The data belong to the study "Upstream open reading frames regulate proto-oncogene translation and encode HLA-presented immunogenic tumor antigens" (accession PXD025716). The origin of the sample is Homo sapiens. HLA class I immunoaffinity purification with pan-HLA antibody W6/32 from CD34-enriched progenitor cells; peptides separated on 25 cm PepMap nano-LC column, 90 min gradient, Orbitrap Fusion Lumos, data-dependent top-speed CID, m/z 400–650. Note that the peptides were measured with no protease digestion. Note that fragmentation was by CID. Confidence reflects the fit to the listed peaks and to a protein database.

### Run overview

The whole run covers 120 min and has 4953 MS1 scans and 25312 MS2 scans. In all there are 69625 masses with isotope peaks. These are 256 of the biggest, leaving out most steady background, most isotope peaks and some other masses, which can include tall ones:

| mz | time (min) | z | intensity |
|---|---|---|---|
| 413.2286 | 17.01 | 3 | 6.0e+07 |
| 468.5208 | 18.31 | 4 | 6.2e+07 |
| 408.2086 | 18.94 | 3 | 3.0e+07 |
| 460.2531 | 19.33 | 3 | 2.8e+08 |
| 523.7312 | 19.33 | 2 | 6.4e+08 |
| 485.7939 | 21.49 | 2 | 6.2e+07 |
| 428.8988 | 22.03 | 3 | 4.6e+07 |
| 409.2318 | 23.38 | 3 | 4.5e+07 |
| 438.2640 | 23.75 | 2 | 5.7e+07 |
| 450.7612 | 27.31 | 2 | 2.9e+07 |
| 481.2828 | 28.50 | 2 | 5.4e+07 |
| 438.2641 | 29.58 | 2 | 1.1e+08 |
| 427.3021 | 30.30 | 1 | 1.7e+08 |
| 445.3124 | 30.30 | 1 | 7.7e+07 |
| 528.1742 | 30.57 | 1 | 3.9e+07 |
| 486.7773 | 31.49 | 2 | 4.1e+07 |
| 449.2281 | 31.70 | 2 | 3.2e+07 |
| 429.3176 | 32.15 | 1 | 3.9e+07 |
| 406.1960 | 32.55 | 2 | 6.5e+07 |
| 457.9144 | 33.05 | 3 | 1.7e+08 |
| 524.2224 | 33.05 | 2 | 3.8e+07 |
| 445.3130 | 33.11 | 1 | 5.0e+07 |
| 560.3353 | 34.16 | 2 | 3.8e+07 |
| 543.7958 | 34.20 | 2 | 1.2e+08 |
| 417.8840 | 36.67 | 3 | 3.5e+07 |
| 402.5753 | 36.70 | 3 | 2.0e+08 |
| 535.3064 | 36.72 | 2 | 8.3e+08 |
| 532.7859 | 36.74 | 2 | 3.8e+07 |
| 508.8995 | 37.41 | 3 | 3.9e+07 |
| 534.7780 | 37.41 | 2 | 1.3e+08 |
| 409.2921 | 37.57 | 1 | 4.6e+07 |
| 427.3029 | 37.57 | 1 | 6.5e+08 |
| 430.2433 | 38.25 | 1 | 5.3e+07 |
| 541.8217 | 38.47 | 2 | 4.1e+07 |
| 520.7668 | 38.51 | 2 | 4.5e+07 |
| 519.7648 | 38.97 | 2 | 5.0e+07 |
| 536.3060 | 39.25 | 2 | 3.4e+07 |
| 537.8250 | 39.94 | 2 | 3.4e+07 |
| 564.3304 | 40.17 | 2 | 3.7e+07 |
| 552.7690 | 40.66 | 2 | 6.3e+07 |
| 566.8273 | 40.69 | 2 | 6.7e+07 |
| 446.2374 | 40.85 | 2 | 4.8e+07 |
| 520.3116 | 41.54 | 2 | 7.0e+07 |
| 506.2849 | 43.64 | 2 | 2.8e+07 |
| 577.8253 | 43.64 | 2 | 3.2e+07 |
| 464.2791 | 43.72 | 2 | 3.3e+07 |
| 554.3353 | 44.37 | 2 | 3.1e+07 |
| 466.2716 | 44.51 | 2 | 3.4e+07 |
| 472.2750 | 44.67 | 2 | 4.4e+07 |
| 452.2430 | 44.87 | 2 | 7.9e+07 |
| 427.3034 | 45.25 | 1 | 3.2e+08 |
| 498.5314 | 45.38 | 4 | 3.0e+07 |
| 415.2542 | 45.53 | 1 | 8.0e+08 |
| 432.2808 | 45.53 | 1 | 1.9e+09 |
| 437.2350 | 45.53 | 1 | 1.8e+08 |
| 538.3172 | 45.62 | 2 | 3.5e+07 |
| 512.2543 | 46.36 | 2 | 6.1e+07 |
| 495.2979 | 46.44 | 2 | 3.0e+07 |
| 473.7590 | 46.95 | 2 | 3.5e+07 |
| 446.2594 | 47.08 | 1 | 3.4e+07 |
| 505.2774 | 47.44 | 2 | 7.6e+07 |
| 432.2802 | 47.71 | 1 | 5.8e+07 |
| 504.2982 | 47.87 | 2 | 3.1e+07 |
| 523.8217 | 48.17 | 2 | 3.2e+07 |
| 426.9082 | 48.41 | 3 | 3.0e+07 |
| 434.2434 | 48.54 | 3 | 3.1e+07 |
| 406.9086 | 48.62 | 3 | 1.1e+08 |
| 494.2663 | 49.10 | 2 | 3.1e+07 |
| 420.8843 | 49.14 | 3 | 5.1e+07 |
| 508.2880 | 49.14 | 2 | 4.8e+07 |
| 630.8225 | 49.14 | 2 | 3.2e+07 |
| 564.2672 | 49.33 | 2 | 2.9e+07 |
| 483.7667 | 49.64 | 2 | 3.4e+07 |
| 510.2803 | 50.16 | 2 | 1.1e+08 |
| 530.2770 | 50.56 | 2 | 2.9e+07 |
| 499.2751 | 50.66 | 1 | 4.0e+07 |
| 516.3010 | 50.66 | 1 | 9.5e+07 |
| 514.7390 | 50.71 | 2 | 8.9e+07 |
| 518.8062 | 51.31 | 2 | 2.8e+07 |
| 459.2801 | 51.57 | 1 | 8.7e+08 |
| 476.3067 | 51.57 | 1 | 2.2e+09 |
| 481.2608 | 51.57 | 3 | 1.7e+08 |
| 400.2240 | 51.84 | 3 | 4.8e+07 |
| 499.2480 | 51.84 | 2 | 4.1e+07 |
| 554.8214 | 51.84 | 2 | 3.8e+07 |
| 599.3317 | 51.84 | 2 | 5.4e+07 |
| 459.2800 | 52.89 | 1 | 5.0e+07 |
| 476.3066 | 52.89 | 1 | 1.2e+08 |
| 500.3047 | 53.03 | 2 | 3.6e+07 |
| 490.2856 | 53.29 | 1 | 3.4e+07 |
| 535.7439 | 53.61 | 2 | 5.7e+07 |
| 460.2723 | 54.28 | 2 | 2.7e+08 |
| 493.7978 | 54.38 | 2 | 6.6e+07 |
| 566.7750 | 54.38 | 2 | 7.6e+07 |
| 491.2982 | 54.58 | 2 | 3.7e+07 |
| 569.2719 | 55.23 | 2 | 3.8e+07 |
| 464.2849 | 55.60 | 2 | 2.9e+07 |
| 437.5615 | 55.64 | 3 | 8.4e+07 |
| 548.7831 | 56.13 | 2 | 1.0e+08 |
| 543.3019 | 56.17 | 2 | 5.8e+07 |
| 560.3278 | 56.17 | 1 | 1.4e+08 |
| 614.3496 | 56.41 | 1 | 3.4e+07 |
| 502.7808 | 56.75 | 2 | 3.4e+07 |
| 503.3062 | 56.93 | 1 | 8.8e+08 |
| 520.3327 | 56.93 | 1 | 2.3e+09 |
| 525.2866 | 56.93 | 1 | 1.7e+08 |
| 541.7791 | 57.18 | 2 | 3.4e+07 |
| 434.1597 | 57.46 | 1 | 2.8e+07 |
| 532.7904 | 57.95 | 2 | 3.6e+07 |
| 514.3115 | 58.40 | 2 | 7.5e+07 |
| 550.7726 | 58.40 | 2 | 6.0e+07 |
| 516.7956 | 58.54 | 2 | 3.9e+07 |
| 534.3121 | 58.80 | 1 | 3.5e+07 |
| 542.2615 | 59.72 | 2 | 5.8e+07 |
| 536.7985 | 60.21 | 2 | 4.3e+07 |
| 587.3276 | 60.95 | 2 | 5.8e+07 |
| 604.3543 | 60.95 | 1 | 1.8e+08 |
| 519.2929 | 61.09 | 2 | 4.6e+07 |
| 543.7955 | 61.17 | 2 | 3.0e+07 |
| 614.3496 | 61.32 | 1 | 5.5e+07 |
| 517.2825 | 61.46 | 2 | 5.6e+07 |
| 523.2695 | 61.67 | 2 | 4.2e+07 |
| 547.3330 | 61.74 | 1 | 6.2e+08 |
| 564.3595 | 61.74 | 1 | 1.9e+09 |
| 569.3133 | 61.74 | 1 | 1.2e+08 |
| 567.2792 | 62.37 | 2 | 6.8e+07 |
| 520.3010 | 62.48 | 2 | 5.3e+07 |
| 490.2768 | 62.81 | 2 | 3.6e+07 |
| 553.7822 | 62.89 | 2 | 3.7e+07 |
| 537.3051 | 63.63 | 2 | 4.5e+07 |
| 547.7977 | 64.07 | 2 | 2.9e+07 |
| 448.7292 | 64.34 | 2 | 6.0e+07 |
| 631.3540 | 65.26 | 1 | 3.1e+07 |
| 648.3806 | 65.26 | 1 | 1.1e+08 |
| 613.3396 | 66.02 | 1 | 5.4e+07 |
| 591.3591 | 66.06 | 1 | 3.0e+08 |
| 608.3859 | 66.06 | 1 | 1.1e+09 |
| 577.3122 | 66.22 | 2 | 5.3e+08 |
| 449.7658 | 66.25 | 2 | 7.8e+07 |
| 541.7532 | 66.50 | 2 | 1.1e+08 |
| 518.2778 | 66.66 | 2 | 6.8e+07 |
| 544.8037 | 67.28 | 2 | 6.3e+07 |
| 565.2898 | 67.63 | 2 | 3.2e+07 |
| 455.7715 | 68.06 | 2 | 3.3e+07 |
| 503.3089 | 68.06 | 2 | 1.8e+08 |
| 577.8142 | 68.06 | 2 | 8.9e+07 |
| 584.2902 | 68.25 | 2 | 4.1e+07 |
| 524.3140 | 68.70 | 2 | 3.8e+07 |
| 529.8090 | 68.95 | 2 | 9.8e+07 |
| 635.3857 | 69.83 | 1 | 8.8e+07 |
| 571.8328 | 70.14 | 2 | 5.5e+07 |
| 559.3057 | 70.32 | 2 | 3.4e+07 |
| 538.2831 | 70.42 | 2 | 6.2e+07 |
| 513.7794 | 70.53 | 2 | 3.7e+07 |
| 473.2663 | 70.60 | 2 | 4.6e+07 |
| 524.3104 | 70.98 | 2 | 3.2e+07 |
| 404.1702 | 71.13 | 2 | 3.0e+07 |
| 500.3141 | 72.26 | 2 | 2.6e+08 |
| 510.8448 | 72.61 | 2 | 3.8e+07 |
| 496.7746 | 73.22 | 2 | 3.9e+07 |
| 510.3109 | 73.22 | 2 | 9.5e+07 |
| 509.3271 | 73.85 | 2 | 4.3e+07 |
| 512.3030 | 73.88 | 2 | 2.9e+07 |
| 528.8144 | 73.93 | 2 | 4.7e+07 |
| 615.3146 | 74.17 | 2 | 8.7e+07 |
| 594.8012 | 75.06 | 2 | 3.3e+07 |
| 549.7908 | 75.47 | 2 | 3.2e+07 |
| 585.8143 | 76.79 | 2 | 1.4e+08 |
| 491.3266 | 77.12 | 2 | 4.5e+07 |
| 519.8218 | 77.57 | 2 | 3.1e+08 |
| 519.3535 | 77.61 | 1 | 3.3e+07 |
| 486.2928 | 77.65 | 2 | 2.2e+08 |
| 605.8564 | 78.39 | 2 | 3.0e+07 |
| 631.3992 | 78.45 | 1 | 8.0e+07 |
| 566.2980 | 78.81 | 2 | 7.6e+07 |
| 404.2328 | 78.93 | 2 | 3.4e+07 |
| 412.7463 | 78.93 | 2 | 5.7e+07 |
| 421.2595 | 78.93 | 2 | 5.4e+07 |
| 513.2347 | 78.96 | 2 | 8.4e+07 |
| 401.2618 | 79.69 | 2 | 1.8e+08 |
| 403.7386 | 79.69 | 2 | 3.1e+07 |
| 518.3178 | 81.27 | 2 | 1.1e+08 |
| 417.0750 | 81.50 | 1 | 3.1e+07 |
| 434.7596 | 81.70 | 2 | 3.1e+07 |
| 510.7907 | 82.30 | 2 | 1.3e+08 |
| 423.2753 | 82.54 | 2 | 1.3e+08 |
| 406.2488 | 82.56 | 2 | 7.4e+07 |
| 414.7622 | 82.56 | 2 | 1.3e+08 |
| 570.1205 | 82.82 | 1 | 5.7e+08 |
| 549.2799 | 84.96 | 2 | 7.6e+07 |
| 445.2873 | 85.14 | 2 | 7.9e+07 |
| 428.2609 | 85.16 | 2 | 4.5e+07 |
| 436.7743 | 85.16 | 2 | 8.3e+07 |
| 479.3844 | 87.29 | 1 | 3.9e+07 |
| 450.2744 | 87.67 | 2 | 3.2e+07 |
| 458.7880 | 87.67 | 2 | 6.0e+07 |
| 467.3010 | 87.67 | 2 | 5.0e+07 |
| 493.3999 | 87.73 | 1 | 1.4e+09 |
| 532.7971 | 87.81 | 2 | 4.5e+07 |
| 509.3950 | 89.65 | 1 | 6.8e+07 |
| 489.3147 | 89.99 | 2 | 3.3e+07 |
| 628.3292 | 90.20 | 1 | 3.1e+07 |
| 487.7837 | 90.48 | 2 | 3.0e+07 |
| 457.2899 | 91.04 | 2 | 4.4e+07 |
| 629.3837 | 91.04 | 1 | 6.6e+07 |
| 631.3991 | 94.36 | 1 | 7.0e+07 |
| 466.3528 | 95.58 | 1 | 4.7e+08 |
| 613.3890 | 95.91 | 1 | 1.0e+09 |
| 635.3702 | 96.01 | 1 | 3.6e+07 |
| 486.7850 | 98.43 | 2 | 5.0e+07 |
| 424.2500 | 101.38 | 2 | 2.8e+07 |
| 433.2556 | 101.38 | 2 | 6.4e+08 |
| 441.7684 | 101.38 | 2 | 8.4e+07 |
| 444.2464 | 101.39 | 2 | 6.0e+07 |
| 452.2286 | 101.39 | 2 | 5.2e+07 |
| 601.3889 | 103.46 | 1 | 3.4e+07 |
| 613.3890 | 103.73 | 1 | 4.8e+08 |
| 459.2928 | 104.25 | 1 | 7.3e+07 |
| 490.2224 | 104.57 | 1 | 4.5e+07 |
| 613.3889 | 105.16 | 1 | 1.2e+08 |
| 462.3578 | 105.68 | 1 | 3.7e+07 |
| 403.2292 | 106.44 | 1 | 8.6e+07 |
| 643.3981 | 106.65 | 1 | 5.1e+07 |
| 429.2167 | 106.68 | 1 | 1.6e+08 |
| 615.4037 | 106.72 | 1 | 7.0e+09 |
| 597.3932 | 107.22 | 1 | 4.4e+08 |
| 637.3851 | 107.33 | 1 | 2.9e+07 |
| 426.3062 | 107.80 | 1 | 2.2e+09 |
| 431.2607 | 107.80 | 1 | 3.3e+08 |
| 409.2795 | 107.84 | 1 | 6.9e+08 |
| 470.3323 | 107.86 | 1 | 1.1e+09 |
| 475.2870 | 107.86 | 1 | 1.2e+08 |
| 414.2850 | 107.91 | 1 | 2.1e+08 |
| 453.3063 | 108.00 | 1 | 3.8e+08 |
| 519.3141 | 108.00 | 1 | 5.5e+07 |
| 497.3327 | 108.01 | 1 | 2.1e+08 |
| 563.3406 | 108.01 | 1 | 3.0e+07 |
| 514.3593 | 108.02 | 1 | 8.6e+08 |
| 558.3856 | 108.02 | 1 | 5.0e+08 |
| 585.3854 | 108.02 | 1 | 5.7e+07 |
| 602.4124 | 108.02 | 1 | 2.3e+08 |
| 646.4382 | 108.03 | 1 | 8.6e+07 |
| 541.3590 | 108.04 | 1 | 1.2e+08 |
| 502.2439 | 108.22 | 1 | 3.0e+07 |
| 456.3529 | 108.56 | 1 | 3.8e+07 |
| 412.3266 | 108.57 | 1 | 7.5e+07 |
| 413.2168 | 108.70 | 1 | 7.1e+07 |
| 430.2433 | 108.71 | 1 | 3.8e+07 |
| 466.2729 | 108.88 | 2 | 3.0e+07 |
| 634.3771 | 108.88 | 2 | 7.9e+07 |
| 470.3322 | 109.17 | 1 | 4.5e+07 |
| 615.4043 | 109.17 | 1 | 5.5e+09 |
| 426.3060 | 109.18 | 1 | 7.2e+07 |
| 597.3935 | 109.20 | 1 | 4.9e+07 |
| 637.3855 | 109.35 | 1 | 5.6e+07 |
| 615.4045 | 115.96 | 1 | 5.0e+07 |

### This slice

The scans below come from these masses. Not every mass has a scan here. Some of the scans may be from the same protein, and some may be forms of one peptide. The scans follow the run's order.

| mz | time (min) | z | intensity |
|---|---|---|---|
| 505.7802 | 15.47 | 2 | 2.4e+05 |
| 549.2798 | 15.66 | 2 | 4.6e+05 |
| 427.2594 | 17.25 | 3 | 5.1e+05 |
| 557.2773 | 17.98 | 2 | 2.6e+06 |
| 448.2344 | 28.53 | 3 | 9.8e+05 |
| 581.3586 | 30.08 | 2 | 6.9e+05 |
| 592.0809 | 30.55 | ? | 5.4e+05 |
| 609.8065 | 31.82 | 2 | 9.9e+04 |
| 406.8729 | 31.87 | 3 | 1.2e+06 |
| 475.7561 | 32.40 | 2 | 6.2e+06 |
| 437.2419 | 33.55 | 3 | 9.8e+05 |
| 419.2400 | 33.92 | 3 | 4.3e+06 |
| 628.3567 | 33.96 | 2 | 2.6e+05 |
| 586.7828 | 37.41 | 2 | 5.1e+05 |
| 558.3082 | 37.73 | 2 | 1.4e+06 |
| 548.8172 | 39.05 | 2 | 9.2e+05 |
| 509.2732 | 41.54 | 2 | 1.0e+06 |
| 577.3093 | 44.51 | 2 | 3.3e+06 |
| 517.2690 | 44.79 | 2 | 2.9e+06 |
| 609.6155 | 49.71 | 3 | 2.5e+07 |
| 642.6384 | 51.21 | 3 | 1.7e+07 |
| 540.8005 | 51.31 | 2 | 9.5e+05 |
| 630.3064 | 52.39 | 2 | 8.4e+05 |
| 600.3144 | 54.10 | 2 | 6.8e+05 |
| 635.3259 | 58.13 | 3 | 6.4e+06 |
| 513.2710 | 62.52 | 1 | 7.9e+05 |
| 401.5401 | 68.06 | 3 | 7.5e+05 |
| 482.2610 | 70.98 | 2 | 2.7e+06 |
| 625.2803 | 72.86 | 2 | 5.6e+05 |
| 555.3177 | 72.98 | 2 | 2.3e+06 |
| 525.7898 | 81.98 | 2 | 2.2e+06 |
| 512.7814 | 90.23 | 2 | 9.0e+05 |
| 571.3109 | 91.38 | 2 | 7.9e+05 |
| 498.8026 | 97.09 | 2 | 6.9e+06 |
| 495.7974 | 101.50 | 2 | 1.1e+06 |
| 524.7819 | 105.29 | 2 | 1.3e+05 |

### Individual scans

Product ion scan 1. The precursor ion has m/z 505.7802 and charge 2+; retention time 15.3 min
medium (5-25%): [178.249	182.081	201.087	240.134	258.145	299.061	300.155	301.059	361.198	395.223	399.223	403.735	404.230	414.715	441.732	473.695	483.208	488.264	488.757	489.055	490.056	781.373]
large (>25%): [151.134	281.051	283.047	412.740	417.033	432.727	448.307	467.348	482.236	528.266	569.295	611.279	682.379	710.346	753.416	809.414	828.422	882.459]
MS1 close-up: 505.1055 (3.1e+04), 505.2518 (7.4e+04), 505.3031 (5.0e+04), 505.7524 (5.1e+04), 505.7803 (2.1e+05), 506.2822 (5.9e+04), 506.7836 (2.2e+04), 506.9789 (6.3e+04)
Matched peaks:
361.198 y(2) +RW
569.295 y(4) +AH
682.379 y(5) +L
753.416 y(6) +A
882.459 y(7) +E
441.732 y(7)++
258.145 b(2) +KE
403.735 b(7)++
432.727 y(7)-H2O++
240.134 b(2)-H2O
395.223 b(7)-NH3++
Call: KEALAHRW (high)
Source protein: Transcription factor PU.1 (SPI1, P17947)
Further peaks fit a co-eluting peptide: AEVVEGSRY [z=2] - y(1) 182.081, b(2) 201.087, b(3) 300.155, b(4) 399.223, y(4) 482.236, b(5) 528.266, y(5) 611.279, y(6) 710.346, y(7) 809.414, b(8) 828.422

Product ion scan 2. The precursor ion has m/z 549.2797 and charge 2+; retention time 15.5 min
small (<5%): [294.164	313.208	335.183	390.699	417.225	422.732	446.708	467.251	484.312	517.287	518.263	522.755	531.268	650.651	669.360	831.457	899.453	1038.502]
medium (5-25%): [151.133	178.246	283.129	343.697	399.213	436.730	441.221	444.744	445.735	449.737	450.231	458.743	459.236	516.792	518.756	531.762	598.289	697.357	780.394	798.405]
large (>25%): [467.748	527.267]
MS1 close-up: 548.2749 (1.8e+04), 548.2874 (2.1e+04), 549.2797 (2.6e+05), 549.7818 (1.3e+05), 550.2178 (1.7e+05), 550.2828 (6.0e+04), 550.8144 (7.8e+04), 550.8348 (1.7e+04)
Matched peaks:
283.129 y(2) +TY
313.208 b(2) +RR
458.743 b(8)++
467.251 b(4)-NH3
598.289 b(5)-NH3
697.357 b(6)-NH3
798.405 b(7)-NH3
399.213 b(7)-H2O++
899.453 b(8)-NH3
449.737 b(8)-H2O++
450.231 b(8)-NH3++
Call: RRGNMVTTY (fairly high)
Source protein: DnaJ homolog subfamily B member 9 (DNAJB9, Q9UBS3)

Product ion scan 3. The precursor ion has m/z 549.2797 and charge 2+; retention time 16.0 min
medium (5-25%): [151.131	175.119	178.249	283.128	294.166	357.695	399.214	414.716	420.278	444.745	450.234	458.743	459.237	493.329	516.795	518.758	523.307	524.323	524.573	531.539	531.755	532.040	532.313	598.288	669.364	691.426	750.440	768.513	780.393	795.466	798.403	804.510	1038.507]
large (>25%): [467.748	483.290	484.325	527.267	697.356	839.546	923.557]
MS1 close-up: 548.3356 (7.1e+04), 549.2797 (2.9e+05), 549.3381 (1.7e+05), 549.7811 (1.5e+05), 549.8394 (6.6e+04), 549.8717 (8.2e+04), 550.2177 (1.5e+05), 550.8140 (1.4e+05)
Matched peaks:
283.128 y(2) +TY
357.695 b(6)++
458.743 b(8)++ +TT
598.288 b(5)-NH3
697.356 b(6)-NH3
798.403 b(7)-NH3
399.214 b(7)-H2O++
450.234 b(8)-NH3++
Call: RRGNMVTTY (fairly high)
Source protein: DnaJ homolog subfamily B member 9 (DNAJB9, Q9UBS3)

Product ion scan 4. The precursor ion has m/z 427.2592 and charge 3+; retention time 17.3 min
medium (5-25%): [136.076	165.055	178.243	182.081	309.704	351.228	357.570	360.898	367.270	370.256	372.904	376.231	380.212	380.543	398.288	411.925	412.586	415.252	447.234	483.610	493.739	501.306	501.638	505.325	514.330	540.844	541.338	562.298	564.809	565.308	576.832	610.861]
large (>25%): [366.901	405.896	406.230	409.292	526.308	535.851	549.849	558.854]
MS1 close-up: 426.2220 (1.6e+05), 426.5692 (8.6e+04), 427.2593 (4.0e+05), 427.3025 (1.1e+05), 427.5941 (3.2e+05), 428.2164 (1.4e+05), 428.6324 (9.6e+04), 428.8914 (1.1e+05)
Matched peaks:
182.081 y(1) +Y
398.288 b(3) +RLK
514.330 b(8)++
549.849 b(9)++ +A
505.325 b(8)-H2O++
540.844 b(9)-H2O++
541.338 b(9)-NH3++
136.076 Imm-Y
Call: RLKPTRKFAY (fairly high)
Source protein: Large ribosomal subunit protein uL13 (RPL13A, P40429)

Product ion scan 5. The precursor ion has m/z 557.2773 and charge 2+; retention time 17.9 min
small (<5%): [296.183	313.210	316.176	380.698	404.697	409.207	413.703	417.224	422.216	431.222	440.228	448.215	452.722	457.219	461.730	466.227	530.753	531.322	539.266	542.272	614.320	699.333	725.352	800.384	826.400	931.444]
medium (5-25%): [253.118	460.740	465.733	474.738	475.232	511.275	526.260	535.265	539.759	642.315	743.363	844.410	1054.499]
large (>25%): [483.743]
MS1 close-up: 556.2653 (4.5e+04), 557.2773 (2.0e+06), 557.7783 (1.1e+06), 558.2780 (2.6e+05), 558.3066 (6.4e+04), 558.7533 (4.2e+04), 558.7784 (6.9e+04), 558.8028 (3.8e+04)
Matched peaks:
253.118 y(2) +SF
313.210 b(2) +RR
380.698 b(6)++
431.222 b(7)++ +T
474.738 b(8)++ +S
296.183 b(2)-NH3
511.275 b(4)-NH3
642.315 b(5)-NH3
743.363 b(6)-NH3
844.410 b(7)-NH3
422.216 b(7)-H2O++
931.444 b(8)-NH3
465.733 b(8)-H2O++
466.227 b(8)-NH3++
Call: RRSQMTTSF (high)
Source protein: Deoxynucleotidyltransferase terminal-interacting protein 1 (DNTTIP1, Q9H147)

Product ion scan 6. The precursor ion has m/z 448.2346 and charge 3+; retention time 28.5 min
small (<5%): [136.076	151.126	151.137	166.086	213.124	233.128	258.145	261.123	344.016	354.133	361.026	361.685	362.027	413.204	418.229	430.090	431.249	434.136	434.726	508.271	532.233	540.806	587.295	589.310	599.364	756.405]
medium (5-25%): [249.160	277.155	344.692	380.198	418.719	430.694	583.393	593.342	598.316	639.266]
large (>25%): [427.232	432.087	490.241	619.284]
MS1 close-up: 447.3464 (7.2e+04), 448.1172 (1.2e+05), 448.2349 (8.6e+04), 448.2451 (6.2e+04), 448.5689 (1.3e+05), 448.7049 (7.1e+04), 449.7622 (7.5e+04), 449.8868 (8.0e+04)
Matched peaks:
166.086 y(1) +F
593.342 y(5)
756.405 y(6) +Y
427.232 y(7)++ +P
490.241 b(4)
587.295 b(5) +P
589.310 b(10)++
277.155 y(2)-NH3
418.719 y(7)-NH3++
233.128 internal PY-CO
261.123 internal PY
136.076 Imm-Y
Call: ARFDPYGKNKF (fairly high)
Source protein: Cysteine-rich PDZ-binding protein (CRIPT, Q9P021)

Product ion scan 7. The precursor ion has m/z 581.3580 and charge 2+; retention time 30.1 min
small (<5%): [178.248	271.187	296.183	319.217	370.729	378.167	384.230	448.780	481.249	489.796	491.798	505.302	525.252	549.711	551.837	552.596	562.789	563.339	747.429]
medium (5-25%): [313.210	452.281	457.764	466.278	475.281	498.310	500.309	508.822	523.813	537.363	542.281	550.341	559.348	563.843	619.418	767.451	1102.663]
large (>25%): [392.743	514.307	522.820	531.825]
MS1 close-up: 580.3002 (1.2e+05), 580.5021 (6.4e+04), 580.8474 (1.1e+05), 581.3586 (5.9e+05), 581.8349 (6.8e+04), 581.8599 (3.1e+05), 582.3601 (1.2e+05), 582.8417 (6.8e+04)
Matched peaks:
313.210 b(2) +RR
392.743 b(6)++
466.278 b(7)++ +F
522.820 b(8)++ +L
296.183 b(2)-NH3
537.363 b(4)-NH3
319.217 b(5)-H2O++
767.451 b(6)-NH3
384.230 b(6)-NH3++
457.764 b(7)-NH3++
514.307 b(8)-NH3++
378.167 internal TEF
Call: RRIKTEFLV (high)
Source protein: Fidgetin-like protein 1 (FIGNL1, Q6PIW4) (or a close relative)

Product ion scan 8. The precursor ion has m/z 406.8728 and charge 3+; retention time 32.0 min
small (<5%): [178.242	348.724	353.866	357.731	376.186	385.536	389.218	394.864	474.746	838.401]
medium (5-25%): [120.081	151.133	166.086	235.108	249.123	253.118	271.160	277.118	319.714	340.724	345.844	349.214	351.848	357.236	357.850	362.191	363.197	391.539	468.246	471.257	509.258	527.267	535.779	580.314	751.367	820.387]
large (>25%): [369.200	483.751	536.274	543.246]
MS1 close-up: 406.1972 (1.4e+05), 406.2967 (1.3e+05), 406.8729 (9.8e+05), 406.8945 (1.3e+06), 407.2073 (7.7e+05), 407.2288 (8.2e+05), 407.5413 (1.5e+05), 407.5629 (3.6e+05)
Matched peaks:
166.086 y(1) +F
253.118 y(2) +S
468.246 y(4) +SK
751.367 b(5)
376.186 b(5)++
838.401 b(6) +S
483.751 b(7)++ +K
527.267 b(8)++ +S
235.108 y(2)-H2O
820.387 b(6)-H2O
474.746 b(7)-H2O++
120.081 Imm-F
Call: HRFFYSKSF (high)
Source protein: Cyclin-L1 (CCNL1, Q9UK58)

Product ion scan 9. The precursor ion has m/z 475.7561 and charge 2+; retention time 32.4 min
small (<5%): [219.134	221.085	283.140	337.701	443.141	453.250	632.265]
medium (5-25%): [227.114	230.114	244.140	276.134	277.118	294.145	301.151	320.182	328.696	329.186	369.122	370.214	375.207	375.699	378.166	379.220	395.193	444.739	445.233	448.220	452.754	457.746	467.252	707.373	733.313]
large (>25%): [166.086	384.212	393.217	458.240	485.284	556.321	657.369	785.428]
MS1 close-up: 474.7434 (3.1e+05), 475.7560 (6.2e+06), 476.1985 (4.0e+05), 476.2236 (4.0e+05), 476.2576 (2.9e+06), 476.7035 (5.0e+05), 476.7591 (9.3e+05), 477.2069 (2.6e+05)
Matched peaks:
166.086 y(1) +F
294.145 y(2) +Q
395.193 y(3) +T
707.373 y(7)
244.140 b(2) +SR
485.284 b(5) +AGI
556.321 b(6) +A
657.369 b(7) +T
329.186 b(7)++
785.428 b(8) +Q
393.217 b(8)++
276.134 y(2)-H2O
277.118 y(2)-NH3
378.166 y(3)-NH3
448.220 y(4)-H2O
227.114 b(2)-NH3
320.182 b(7)-H2O++
384.212 b(8)-H2O++
230.114 internal TQ
283.140 internal ATQ-H2O
301.151 internal ATQ
Call: SRAGIATQF (high)
Source protein: Zinc finger protein 148 (ZNF148, Q9UQR1)

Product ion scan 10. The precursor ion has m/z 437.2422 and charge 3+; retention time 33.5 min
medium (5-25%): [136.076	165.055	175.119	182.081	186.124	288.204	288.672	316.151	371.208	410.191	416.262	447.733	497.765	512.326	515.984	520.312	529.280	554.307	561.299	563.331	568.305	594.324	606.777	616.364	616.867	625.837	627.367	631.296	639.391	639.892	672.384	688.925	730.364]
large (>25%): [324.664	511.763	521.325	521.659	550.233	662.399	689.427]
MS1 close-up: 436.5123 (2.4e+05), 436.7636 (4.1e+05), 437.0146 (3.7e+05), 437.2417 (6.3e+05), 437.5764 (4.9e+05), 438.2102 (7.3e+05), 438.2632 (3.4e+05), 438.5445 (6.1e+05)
Matched peaks:
175.119 y(1) +R
288.204 y(2) +I
416.262 y(3) +Q
563.331 y(4) +F
662.399 y(5) +V
324.664 b(5)++
447.733 b(7)++ +VF
511.763 b(8)++ +Q
568.305 b(9)++ +I
631.296 b(5)-NH3
316.151 b(5)-NH3++
730.364 b(6)-NH3
136.076 Imm-Y
Call: RRYGDVFQIR (high)
Source protein: Cytochrome P450 1B1 (CYP1B1, Q16678)

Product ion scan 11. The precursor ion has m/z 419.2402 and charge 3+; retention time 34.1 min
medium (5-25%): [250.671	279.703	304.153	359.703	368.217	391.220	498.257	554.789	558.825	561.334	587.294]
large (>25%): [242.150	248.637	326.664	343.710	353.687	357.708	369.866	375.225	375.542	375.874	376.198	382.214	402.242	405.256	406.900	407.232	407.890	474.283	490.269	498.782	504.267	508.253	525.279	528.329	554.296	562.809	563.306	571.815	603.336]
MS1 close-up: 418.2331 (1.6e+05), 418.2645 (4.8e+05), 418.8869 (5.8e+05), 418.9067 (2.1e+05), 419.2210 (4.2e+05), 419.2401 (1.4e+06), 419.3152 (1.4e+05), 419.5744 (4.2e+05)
Matched peaks:
525.279 y(4)
498.782 b(7)++
562.809 b(8)++ +Q
242.150 y(2)-H2O
508.253 y(4)-NH3
528.329 b(4)-NH3
357.708 b(5)-NH3++
490.269 b(7)-NH3++
554.296 b(8)-NH3++
603.336 internal RFLW
563.306 b(8)++ iso1
Call: KRFLWQHQL (fairly high)
Source protein: Integrator complex subunit 5 (INTS5, Q6P9B9)

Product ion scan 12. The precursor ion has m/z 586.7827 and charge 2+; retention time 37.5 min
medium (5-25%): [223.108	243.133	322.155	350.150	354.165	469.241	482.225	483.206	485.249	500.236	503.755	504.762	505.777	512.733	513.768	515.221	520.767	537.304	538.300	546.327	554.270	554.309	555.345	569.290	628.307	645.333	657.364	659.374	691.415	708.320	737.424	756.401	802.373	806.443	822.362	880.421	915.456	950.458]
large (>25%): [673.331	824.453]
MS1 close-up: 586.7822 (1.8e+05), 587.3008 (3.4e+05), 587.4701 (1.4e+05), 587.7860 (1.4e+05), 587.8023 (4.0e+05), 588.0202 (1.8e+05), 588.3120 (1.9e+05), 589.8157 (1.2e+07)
Matched peaks:
673.331 y(5)
802.373 y(6) +E
915.456 y(7) +L
500.236 b(4)
354.165 b(3)-NH3
482.225 b(4)-H2O
483.206 b(4)-NH3
708.320 b(6)-H2O
822.362 b(7)-H2O
950.458 b(8)-H2O
469.241 internal PENK
Call: QELEPENKW (fairly high)
Source protein: Geranylgeranyl transferase type-2 subunit alpha (RABGGTA, Q92696)
Further peaks fit a co-eluting peptide: YWSTVKDKF [z=2] - b(2) 350.150, y(4) 537.304, y(6) 737.424, y(7) 824.453, b(7) 880.421

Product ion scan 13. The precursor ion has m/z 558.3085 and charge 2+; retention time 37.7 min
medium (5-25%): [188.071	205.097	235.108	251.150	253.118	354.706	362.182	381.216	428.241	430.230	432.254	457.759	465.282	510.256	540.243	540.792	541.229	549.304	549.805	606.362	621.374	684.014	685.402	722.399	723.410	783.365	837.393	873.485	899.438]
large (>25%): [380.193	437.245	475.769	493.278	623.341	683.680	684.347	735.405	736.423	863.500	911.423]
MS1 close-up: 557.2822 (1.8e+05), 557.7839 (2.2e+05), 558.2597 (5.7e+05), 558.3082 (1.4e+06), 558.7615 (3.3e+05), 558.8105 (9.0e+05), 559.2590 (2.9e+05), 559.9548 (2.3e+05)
Matched peaks:
253.118 y(2) +SF
381.216 y(3) +K
623.341 y(5) +EI
736.423 y(6) +L
873.485 y(7) +H
437.245 y(7)++
380.193 b(3) +EIH
493.278 b(4) +L
735.405 b(6) +EI
863.500 b(7) +K
432.254 b(7)++
475.769 b(8)++ +S
235.108 y(2)-H2O
428.241 y(7)-H2O++
362.182 b(3)-H2O
465.282 a(4)
549.304 parent-H2O++
251.150 internal IH
549.805 parent-H2O++ iso1
Call: EIHLEIKSF (medium)
Further peaks fit a co-eluting peptide: SEAGSHTLQW [z=2] - y(1) 205.097, y(5) 684.347, b(8) 783.365, y(8) 899.438, b(9) 911.423

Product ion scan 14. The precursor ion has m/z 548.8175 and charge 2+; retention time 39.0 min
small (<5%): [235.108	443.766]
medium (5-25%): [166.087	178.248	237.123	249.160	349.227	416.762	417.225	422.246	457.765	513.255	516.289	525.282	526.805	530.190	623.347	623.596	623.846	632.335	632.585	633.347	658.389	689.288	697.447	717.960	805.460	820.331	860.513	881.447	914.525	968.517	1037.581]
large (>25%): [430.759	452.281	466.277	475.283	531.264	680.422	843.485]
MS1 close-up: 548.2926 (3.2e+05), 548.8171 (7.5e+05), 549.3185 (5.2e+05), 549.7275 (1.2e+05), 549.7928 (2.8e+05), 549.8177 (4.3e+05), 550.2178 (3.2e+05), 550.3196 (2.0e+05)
Matched peaks:
166.087 y(1) +F
237.123 y(2) +A
697.447 b(6)
349.227 b(6)++
860.513 b(7) +Y
430.759 b(7)++
466.277 b(8)++ +A
680.422 b(6)-NH3
843.485 b(7)-NH3
422.246 b(7)-NH3++
914.525 b(8)-NH3
457.765 b(8)-NH3++
Call: RRVLTAYAF (fairly high)
Source protein: TBC1 domain family member 9B (TBC1D9B, Q66K14) (or a close relative)

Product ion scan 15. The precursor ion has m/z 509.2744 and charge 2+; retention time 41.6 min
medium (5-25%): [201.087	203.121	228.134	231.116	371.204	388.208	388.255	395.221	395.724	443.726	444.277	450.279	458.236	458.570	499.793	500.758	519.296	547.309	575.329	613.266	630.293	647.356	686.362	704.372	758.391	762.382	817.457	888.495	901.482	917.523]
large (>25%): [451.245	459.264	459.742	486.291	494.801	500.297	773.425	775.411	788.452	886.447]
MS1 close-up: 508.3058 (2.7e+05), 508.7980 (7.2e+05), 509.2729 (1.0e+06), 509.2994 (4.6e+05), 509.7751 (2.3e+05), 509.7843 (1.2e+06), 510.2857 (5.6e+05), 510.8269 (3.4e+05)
Matched peaks:
388.255 y(3) +KQL
519.296 y(4) +M
817.457 y(7) +ANL
201.087 b(2) +AE
630.293 b(6)
758.391 b(7) +K
886.447 b(8) +Q
443.726 b(8)++
613.266 b(6)-NH3
500.758 parent-NH3++
Call: AEANLMKQL (high)
Source protein: Tyrosine-protein kinase Lck (LCK, P06239)

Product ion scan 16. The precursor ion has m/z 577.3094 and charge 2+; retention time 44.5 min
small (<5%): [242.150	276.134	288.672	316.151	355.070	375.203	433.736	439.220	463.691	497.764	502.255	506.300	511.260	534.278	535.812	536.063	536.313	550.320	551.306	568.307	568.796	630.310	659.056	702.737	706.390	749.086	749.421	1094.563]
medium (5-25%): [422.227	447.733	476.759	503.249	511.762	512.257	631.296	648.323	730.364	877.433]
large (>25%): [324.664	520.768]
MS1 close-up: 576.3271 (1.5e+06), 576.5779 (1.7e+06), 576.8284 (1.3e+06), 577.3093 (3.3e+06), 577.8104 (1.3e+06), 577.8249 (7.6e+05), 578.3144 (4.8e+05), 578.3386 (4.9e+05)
Against scan 10, this peptide measures about 156.10 Da lighter. Shared peaks include that scan's b(5)++, b(7)++ and b(8)++. Shifted by that mass: that scan's y(5) to 506.300 (y(4) here).
Matched peaks:
506.300 y(4)
648.323 b(5)
324.664 b(5)++
447.733 b(7)++ +VF
511.762 b(8)++ +Q
242.150 y(2)-H2O
630.310 b(5)-H2O
631.296 b(5)-NH3
316.151 b(5)-NH3++
730.364 b(6)-NH3
877.433 b(7)-NH3
439.220 b(7)-NH3++
503.249 b(8)-NH3++
568.307 parent-H2O++
568.796 parent-NH3++
375.203 internal VFQ
Call: RRYGDVFQI (fairly high)
Source protein: Cytochrome P450 1B1 (CYP1B1, Q16678)

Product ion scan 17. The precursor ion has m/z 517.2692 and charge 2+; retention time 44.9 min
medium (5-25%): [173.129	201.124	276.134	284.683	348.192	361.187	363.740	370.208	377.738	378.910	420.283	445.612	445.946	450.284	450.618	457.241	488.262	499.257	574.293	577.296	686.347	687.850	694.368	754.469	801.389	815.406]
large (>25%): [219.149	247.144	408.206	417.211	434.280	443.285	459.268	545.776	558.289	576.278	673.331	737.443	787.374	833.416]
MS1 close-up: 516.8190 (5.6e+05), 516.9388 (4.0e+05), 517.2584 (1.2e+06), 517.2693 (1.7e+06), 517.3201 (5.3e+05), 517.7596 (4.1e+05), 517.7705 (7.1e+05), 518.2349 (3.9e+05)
Matched peaks:
370.208 y(3) +HTL
457.241 y(4) +S
558.289 y(5) +T
686.347 y(6) +Q
833.416 y(7) +F
417.211 y(7)++
201.124 b(2) +SL
348.192 b(3) +F
577.296 b(5) +QT
801.389 b(7) +SH
815.406 y(7)-H2O
408.206 y(7)-H2O++
173.129 a(2)
Call: SLFQTSHTL (high)
Source protein: Cell cycle and apoptosis regulator protein 2 (CCAR2, Q8N163)
Further peaks fit a co-eluting peptide: FVNPHVSSF [z=2] - b(2) 247.144, b(3) 361.187, y(5) 576.278, y(6) 673.331, b(6) 694.368, y(7) 787.374

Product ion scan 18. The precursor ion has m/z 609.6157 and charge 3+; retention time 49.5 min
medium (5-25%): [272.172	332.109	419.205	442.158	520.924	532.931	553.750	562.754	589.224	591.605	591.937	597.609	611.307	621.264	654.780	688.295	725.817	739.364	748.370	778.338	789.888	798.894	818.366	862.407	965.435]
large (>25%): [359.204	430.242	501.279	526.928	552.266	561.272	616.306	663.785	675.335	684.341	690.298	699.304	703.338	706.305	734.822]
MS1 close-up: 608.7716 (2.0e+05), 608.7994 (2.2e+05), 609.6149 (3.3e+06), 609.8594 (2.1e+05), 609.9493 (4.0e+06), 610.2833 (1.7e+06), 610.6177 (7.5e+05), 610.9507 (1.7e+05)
Matched peaks:
272.172 y(2) +PR
359.204 y(3) +S
430.242 y(4) +A
501.279 y(5) +A
616.306 y(6) +D
703.338 y(7) +S
818.366 y(8) +D
965.435 y(9) +F
561.272 y(10)++ +R
684.341 y(12)++ +FV
748.370 y(13)++ +Q
798.894 y(14)++ +T
532.931 y(14)+++
332.109 b(3) +DDT
706.305 b(6) +QFV
862.407 b(7) +R
562.754 b(9)++ +FD
663.785 b(11)++ +SD
699.304 b(12)++ +A
734.822 b(13)++ +A
778.338 b(14)++ +S
552.266 y(10)-H2O++
675.335 y(12)-H2O++
739.364 y(13)-H2O++
789.888 y(14)-H2O++
442.158 b(4)-H2O
589.224 b(5)-H2O
688.295 b(6)-H2O
553.750 b(9)-H2O++
654.780 b(11)-H2O++
690.298 b(12)-H2O++
725.817 b(13)-H2O++
419.205 internal RFD
Call: DDTQFVRFDSDAASPR (high)
Source protein: HLA class I histocompatibility antigen, B alpha chain (HLA-B, P01889) (or a close relative)

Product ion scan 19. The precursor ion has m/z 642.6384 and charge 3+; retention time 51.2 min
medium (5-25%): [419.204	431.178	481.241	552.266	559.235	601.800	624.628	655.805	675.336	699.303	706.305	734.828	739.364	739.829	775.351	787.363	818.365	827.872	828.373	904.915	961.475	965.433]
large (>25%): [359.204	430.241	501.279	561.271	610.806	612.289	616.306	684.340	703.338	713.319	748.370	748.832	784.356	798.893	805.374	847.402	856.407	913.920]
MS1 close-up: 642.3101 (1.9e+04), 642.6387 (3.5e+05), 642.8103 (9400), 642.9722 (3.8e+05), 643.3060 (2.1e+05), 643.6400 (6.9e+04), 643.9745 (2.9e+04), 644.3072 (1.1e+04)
Relative to scan 18, the neutral mass is about 99.07 Da heavier. Shared peaks include that scan's y(6), y(7), y(8), y(9), y(10)++, y(12)++, y(13)++ and y(14)++. Moved by the same mass, divided by the ion's charge: that scan's b(3) to 431.178 (b(4) here), b(6) to 805.374 (b(7) here), b(7) to 961.475 (b(8) here), b(9)++ to 612.289 (b(10)++ here), b(11)++ to 713.319 (b(12)++ here).
Matched peaks:
359.204 y(3) +SPR
430.241 y(4) +A
501.279 y(5) +A
616.306 y(6) +D
703.338 y(7) +S
818.365 y(8) +D
965.433 y(9) +F
561.271 y(10)++ +R
610.806 y(11)++ +V
684.340 y(12)++ +F
748.370 y(13)++ +Q
798.893 y(14)++ +T
856.407 y(15)++ +D
913.920 y(16)++ +D
431.178 b(4)
559.235 b(5) +Q
706.305 b(6) +F
805.374 b(7) +V
961.475 b(8) +R
481.241 b(8)++
612.289 b(10)++ +FD
655.805 b(11)++ +S
713.319 b(12)++ +D
748.832 b(13)++ +A
784.356 b(14)++ +A
827.872 b(15)++ +S
552.266 y(10)-H2O++
601.800 y(11)-H2O++
675.336 y(12)-H2O++
739.364 y(13)-H2O++
847.402 y(15)-H2O++
904.915 y(16)-H2O++
787.363 b(7)-H2O
739.829 b(13)-H2O++
775.351 b(14)-H2O++
419.204 internal RFD
828.373 b(15)++ iso1
Call: VDDTQFVRFDSDAASPR (high)
Source protein: HLA class I histocompatibility antigen, B alpha chain (HLA-B, P01889) (or a close relative)

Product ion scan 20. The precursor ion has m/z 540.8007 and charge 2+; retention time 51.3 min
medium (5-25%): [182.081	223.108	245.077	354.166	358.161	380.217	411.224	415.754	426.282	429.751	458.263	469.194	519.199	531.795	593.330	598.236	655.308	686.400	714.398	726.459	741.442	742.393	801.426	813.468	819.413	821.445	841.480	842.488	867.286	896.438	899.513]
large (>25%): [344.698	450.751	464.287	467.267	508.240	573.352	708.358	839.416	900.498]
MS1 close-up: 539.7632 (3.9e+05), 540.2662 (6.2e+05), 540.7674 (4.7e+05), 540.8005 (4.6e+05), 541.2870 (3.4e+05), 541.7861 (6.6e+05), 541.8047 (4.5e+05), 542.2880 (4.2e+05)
Matched peaks:
223.108 y(2) +GF
508.240 y(5) +DAV
655.308 y(6) +F
344.698 b(5)++
380.217 b(6)++ +A
429.751 b(7)++ +V
458.263 b(8)++ +G
742.393 b(6)-NH3
531.795 parent-H2O++
Call: RRIFDAVGF (high)
Source protein: Neurochondrin (NCDN, Q9UBB6)

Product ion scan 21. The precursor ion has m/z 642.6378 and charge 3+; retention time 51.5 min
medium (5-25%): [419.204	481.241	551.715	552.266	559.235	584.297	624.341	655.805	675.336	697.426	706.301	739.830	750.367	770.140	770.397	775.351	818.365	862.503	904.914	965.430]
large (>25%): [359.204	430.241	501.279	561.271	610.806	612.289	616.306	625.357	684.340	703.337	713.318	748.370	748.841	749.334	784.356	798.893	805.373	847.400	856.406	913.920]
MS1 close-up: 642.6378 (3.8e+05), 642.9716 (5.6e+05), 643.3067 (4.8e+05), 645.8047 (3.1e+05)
Same precursor as scan 19 and at about the same time. The peaks in common include that scan's y(9), y(10)++, y(11)++, y(12)++, y(13)++, y(14)++, y(15)++ and y(16)++.
Matched peaks:
359.204 y(3) +SPR
430.241 y(4) +A
501.279 y(5) +A
616.306 y(6) +D
703.337 y(7) +S
818.365 y(8) +D
965.430 y(9) +F
561.271 y(10)++ +R
610.806 y(11)++ +V
684.340 y(12)++ +F
748.370 y(13)++ +Q
798.893 y(14)++ +T
856.406 y(15)++ +D
913.920 y(16)++ +D
559.235 b(5)
706.301 b(6) +F
805.373 b(7) +V
481.241 b(8)++ +R
612.289 b(10)++ +FD
655.805 b(11)++ +S
713.318 b(12)++ +D
748.841 b(13)++ +A
784.356 b(14)++ +A
552.266 y(10)-H2O++
675.336 y(12)-H2O++
847.400 y(15)-H2O++
904.914 y(16)-H2O++
739.830 b(13)-H2O++
775.351 b(14)-H2O++
419.204 internal RFD
Call: VDDTQFVRFDSDAASPR (high)
Source protein: HLA class I histocompatibility antigen, B alpha chain (HLA-B, P01889) (or a close relative)

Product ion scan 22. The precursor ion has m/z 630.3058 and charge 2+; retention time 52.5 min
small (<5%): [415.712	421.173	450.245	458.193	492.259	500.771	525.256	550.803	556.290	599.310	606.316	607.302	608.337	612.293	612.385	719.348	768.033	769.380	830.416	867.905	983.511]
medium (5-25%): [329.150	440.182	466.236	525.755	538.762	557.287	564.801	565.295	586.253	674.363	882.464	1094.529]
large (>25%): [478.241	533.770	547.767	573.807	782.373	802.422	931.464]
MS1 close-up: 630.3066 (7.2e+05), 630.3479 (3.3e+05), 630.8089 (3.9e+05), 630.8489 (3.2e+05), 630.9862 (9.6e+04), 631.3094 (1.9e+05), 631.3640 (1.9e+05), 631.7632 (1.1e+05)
Matched peaks:
329.150 y(2) +YF
458.193 y(3) +E
586.253 y(4) +Q
782.373 y(6) +PV
478.241 b(4)
674.363 b(6) +PV
802.422 b(7) +Q
931.464 b(8) +E
466.236 b(8)++
1094.529 b(9) +Y
547.767 b(9)++
440.182 y(3)-H2O
557.287 b(5)-H2O
538.762 b(9)-H2O++
450.245 a(4)
421.173 internal QEY
Call: GRTYPVQEYF (high)
Source protein: ATP-dependent RNA helicase A (DHX9, Q08211)

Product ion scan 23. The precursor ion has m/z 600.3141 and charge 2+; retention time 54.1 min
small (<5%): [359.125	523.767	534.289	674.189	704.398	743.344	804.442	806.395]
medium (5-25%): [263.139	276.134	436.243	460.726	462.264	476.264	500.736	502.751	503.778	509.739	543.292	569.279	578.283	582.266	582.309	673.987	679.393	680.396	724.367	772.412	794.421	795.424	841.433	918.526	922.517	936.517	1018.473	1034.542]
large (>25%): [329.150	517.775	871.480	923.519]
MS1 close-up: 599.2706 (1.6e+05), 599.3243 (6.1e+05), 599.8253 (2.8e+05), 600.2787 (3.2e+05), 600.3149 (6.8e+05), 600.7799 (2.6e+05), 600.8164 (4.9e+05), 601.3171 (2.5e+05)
Matched peaks:
329.150 y(2) +YF
724.367 y(6)
476.264 b(4)
772.412 b(7) +PQA
871.480 b(8) +V
436.243 b(8)++
1034.542 b(9) +Y
517.775 b(9)++
263.139 internal VY
Call: GRVYPQAVYF (fairly high)
Source protein: Transformation/transcription domain-associated protein (TRRAP, Q9Y4A5)

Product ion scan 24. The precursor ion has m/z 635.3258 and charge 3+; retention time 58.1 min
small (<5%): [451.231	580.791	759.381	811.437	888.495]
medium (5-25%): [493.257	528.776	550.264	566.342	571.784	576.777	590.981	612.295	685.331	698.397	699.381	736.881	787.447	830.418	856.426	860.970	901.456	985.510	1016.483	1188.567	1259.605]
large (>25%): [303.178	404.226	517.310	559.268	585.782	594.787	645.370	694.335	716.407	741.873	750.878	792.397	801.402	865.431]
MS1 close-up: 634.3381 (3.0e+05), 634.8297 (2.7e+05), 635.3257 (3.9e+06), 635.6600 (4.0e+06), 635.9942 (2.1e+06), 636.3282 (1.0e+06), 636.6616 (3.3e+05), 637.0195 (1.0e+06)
Matched peaks:
303.178 y(2) +QR
404.226 y(3) +T
517.310 y(4) +I
645.370 y(5) +Q
716.407 y(6) +A
787.447 y(7) +A
888.495 y(8) +T
759.381 b(6)
830.418 b(7) +A
901.456 b(8) +A
451.231 b(8)++
1016.483 b(9) +D
559.268 b(10)++ +T
1188.567 b(11) +A
594.787 b(11)++
1259.605 b(12) +A
694.335 b(13)++ +Q
750.878 b(14)++ +I
801.402 b(15)++ +T
865.431 b(16)++ +Q
698.397 y(6)-H2O
699.381 y(6)-NH3
985.510 y(9)-H2O
493.257 y(9)-H2O++
528.776 y(10)-H2O++
550.264 b(10)-H2O++
585.782 b(11)-H2O++
685.331 b(13)-H2O++
741.873 b(14)-H2O++
792.397 b(15)-H2O++
856.426 b(16)-H2O++
Call: DLRSWTAADTAAQITQR (high)
Source protein: HLA class I histocompatibility antigen, B alpha chain (HLA-B, P01889) (or a close relative)

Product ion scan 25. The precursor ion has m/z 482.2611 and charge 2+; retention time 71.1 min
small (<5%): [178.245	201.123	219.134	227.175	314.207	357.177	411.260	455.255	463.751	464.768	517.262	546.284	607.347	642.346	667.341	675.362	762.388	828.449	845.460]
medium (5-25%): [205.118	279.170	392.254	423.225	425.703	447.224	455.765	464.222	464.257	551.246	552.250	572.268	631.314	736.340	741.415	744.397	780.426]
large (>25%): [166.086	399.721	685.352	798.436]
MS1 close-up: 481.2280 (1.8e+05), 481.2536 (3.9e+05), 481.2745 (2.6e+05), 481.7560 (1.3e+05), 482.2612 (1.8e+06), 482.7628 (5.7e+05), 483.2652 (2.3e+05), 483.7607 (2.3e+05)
Matched peaks:
166.086 y(1) +F
279.170 y(2) +I
392.254 y(3) +L
607.347 y(5) +SQ
357.177 b(3) +NEI
572.268 b(5) +SQ
685.352 b(6) +L
798.436 b(7) +I
667.341 b(6)-H2O
780.426 b(7)-H2O
201.123 internal IS
227.175 internal LI
Call: NEISQLIF (low); QEVAGSLIF (very low)
More than one peptide fits the precursor and some of the fragments.

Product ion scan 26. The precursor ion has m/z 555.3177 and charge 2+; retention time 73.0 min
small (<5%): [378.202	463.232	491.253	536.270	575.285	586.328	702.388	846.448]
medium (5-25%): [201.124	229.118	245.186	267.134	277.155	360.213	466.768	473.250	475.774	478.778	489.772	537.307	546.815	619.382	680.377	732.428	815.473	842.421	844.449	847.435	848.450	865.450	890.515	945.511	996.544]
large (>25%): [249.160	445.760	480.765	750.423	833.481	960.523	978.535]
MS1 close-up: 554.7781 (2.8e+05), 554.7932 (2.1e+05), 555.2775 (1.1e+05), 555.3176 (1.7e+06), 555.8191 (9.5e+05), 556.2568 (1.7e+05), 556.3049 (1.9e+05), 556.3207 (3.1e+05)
Matched peaks:
245.186 y(2) +LI
360.213 y(3) +D
491.253 y(4) +M
732.428 y(6) +KI
833.481 y(7) +T
996.544 y(8) +Y
277.155 b(2) +IY
378.202 b(3) +T
619.382 b(5) +KI
750.423 b(6) +M
865.450 b(7) +D
978.535 b(8) +L
489.772 b(8)++
586.328 y(5)-H2O
815.473 y(7)-H2O
847.435 b(7)-H2O
960.523 b(8)-H2O
480.765 b(8)-H2O++
249.160 a(2)
201.124 internal DL-CO
229.118 internal DL
Call: IYTKIMDLI (high)
Source protein: Protein C-mannosyl-transferase DPY19L1 (DPY19L1, Q2PZI1)

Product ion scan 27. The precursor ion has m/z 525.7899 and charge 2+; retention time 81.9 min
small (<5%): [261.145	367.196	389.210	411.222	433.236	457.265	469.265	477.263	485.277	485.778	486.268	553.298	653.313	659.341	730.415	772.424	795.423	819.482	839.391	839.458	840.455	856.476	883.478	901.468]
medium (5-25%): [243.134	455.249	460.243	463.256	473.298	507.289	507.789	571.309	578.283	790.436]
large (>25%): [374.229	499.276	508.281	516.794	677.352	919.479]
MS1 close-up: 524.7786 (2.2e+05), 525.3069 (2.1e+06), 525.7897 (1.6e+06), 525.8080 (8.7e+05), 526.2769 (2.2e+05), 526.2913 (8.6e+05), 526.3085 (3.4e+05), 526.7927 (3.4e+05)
Matched peaks:
261.145 y(2) +EL
374.229 y(3) +L
473.298 y(4) +V
578.283 b(5)
677.352 b(6) +V
790.436 b(7) +L
919.479 b(8) +E
243.134 y(2)-H2O
659.341 b(6)-H2O
772.424 b(7)-H2O
901.468 b(8)-H2O
Call: YLTAEVLEL (high)
Source protein: Histone H2A.Z (H2AZ1, P0C0S5) (or a close relative)

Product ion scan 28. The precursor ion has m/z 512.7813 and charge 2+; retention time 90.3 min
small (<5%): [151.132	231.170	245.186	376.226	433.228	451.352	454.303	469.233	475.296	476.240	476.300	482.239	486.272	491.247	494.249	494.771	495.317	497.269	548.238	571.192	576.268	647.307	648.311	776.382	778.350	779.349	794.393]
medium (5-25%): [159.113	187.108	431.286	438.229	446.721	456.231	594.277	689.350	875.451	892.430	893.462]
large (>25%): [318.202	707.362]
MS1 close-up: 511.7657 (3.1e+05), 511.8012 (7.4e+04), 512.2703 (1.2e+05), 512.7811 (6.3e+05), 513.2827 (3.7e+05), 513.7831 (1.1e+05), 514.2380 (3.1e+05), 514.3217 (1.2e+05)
Matched peaks:
231.170 y(2) +VI
318.202 y(3) +S
431.286 y(4) +L
594.277 b(5)
707.362 b(6) +L
794.393 b(7) +S
893.462 b(8) +V
576.268 b(5)-H2O
689.350 b(6)-H2O
776.382 b(7)-H2O
875.451 b(8)-H2O
159.113 internal SV-CO
187.108 internal SV
Call: TTYDLLSVI (medium); TYTDLLSVI (very low); TYEVTLSVI (very low)
More than one peptide fits the precursor and some of the fragments.

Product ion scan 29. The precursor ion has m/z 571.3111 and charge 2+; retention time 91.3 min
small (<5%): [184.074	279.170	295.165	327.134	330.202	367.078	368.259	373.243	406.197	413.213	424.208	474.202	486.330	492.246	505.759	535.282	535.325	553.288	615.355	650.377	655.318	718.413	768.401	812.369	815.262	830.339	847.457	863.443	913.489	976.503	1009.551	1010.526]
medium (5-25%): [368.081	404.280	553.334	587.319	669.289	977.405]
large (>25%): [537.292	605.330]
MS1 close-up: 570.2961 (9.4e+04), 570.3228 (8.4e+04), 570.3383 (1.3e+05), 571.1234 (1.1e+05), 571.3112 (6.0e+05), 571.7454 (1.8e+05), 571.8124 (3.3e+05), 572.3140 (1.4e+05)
Matched peaks:
295.165 y(2) +YL
424.208 y(3) +E
537.292 y(4) +L
650.377 y(5) +I
492.246 b(5)
605.330 b(6) +I
718.413 b(7) +L
847.457 b(8) +E
1010.526 b(9) +Y
406.197 y(3)-H2O
587.319 b(6)-H2O
Call: VYSAAILEYL (high)
Source protein: Histone H2A.Z (H2AZ1, P0C0S5) (or a close relative)
Further peaks fit a co-eluting peptide: YYFPDSGFF [z=2] - b(2) 327.134, b(3) 474.202, y(6) 669.289, b(7) 830.339, b(8) 977.405

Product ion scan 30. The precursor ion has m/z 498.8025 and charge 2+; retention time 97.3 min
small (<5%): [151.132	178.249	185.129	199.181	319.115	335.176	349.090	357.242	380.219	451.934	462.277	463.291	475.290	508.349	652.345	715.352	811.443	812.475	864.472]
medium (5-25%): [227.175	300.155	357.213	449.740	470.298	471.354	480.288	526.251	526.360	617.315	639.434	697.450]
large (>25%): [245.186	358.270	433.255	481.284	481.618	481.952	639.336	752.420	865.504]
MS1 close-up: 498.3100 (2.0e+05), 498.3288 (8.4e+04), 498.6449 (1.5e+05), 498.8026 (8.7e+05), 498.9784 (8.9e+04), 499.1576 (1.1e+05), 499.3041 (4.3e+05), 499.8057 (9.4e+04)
Matched peaks:
245.186 y(2) +LL
358.270 y(3) +L
471.354 y(4) +L
697.450 y(6) +PE
812.475 y(7) +D
185.129 b(2) +AL
300.155 b(3) +D
526.251 b(5) +PE
639.336 b(6) +L
752.420 b(7) +L
865.504 b(8) +L
227.175 y(2)-H2O
Call: ALDPELLLL (high)
Source protein: Cell cycle and apoptosis regulator protein 2 (CCAR2, Q8N163)

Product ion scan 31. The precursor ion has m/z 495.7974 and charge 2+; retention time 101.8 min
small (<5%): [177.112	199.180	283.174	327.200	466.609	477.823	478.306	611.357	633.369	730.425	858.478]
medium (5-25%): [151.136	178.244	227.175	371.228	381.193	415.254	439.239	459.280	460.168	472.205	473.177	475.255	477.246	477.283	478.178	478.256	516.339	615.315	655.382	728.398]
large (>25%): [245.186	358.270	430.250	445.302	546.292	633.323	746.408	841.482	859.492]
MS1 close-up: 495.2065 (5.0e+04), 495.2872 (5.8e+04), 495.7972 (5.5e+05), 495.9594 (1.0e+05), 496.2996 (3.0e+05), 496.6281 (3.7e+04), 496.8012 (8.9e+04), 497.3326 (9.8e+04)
Matched peaks:
245.186 y(2) +IL
358.270 y(3) +I
445.302 y(4) +S
516.339 y(5) +A
475.255 b(4)
546.292 b(5) +A
633.323 b(6) +S
746.408 b(7) +I
859.492 b(8) +I
227.175 y(2)-H2O
615.315 b(6)-H2O
728.398 b(7)-H2O
841.482 b(8)-H2O
371.228 internal VASI
Call: IFDVASIIL (high)
Source protein: Transformation/transcription domain-associated protein (TRRAP, Q9Y4A5)

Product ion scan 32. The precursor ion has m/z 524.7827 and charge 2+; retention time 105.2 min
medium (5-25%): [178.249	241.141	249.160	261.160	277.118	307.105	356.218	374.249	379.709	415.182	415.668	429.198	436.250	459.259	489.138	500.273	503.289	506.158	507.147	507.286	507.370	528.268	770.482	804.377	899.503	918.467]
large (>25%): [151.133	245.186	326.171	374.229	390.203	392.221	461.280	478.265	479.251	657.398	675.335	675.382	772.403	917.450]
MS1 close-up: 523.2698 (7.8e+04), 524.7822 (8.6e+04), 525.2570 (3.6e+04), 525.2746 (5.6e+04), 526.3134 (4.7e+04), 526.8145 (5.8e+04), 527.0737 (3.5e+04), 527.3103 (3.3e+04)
Matched peaks:
245.186 y(2) +LL
374.229 y(3) +E
415.182 b(4)
528.268 b(5) +I
675.335 b(6) +F
804.377 b(7) +E
356.218 y(3)-H2O
503.289 y(4)-H2O
500.273 a(5)
390.203 internal IFE
Call: AEVDIFELL (high)
Source protein: TBC1 domain family member 9B (TBC1D9B, Q66K14)

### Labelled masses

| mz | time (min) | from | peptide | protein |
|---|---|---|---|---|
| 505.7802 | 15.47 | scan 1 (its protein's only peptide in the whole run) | KEALAHRW | SPI1 (rests on one peptide) |
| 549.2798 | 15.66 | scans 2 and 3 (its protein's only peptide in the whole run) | RRGNMVTTY | DNAJB9 (rests on one peptide) |
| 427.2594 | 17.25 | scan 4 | RLKPTRKFAY | RPL13A |
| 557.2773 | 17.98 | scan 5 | RRSQMTTSF | DNTTIP1 |
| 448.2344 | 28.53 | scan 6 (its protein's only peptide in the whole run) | ARFDPYGKNKF | CRIPT (rests on one peptide) |
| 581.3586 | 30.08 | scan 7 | RRIKTEFLV | FIGNL1 (or a close relative) |
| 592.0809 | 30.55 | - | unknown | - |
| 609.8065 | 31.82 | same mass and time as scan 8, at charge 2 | HRFFYSKSF | CCNL1 |
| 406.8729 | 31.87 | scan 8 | HRFFYSKSF | CCNL1 |
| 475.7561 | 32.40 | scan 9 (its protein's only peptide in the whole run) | SRAGIATQF | ZNF148 (rests on one peptide) |
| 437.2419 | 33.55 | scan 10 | RRYGDVFQIR | CYP1B1 |
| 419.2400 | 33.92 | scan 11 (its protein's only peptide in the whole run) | KRFLWQHQL | INTS5 (rests on one peptide) |
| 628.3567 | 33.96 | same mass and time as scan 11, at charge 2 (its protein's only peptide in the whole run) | KRFLWQHQL | INTS5 (rests on one peptide) |
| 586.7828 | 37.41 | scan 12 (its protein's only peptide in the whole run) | QELEPENKW | RABGGTA (rests on one peptide) |
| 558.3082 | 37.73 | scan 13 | EIHLEIKSF (uncertain) | - |
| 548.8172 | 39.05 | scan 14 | RRVLTAYAF | TBC1D9B (or a close relative) |
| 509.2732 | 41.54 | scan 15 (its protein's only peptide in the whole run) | AEANLMKQL | LCK (rests on one peptide) |
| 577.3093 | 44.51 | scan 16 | RRYGDVFQI | CYP1B1 |
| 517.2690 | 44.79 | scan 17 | SLFQTSHTL | CCAR2 |
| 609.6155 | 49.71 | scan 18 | DDTQFVRFDSDAASPR | HLA-B (or a close relative) |
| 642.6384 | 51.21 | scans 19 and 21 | VDDTQFVRFDSDAASPR | HLA-B (or a close relative) |
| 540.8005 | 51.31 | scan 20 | RRIFDAVGF | NCDN |
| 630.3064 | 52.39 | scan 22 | GRTYPVQEYF | DHX9 |
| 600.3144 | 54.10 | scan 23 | GRVYPQAVYF | TRRAP |
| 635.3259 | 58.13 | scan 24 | DLRSWTAADTAAQITQR | HLA-B (or a close relative) |
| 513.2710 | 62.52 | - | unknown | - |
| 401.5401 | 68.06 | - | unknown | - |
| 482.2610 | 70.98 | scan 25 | NEISQLIF (only a guess) | - |
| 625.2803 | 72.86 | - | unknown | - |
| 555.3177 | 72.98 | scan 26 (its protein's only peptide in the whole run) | IYTKIMDLI | DPY19L1 (rests on one peptide) |
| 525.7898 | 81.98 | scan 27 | YLTAEVLEL | H2AZ1 (or a close relative) |
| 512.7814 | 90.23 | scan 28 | TTYDLLSVI (uncertain) | - |
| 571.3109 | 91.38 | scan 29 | VYSAAILEYL | H2AZ1 (or a close relative) |
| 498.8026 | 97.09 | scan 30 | ALDPELLLL | CCAR2 |
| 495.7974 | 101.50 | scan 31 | IFDVASIIL | TRRAP |
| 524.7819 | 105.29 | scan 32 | AEVDIFELL | TBC1D9B |

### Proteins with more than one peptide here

- Scans 10 and 16: 2 peptides of Cytochrome P450 1B1 (CYP1B1, Q16678). These scans cover residues 79-88 of its 543 residues.
- Scans 14 and 32: 2 peptides of TBC1 domain family member 9B (TBC1D9B, Q66K14). These scans cover residues 577-585 and 759-767 of its 1250 residues. 1 of the peptides could also come from a close relative.
- Scans 17 and 30: 2 peptides of Cell cycle and apoptosis regulator protein 2 (CCAR2, Q8N163). These scans cover residues 165-173 and 647-655 of its 923 residues.
- Scans 18, 19, 21 and 24: 3 peptides of HLA class I histocompatibility antigen, B alpha chain (HLA-B, P01889). These scans cover residues 52-68 and 153-169 of its 362 residues. Each could also come from a close relative.
- Scans 23 and 31: 2 peptides of Transformation/transcription domain-associated protein (TRRAP, Q9Y4A5). These scans cover residues 1118-1126 and 3258-3267 of its 3859 residues.
- Scans 27 and 29: 2 peptides of Histone H2A.Z (H2AZ1, P0C0S5). These scans cover residues 53-69 of its 128 residues. Each could also come from a close relative.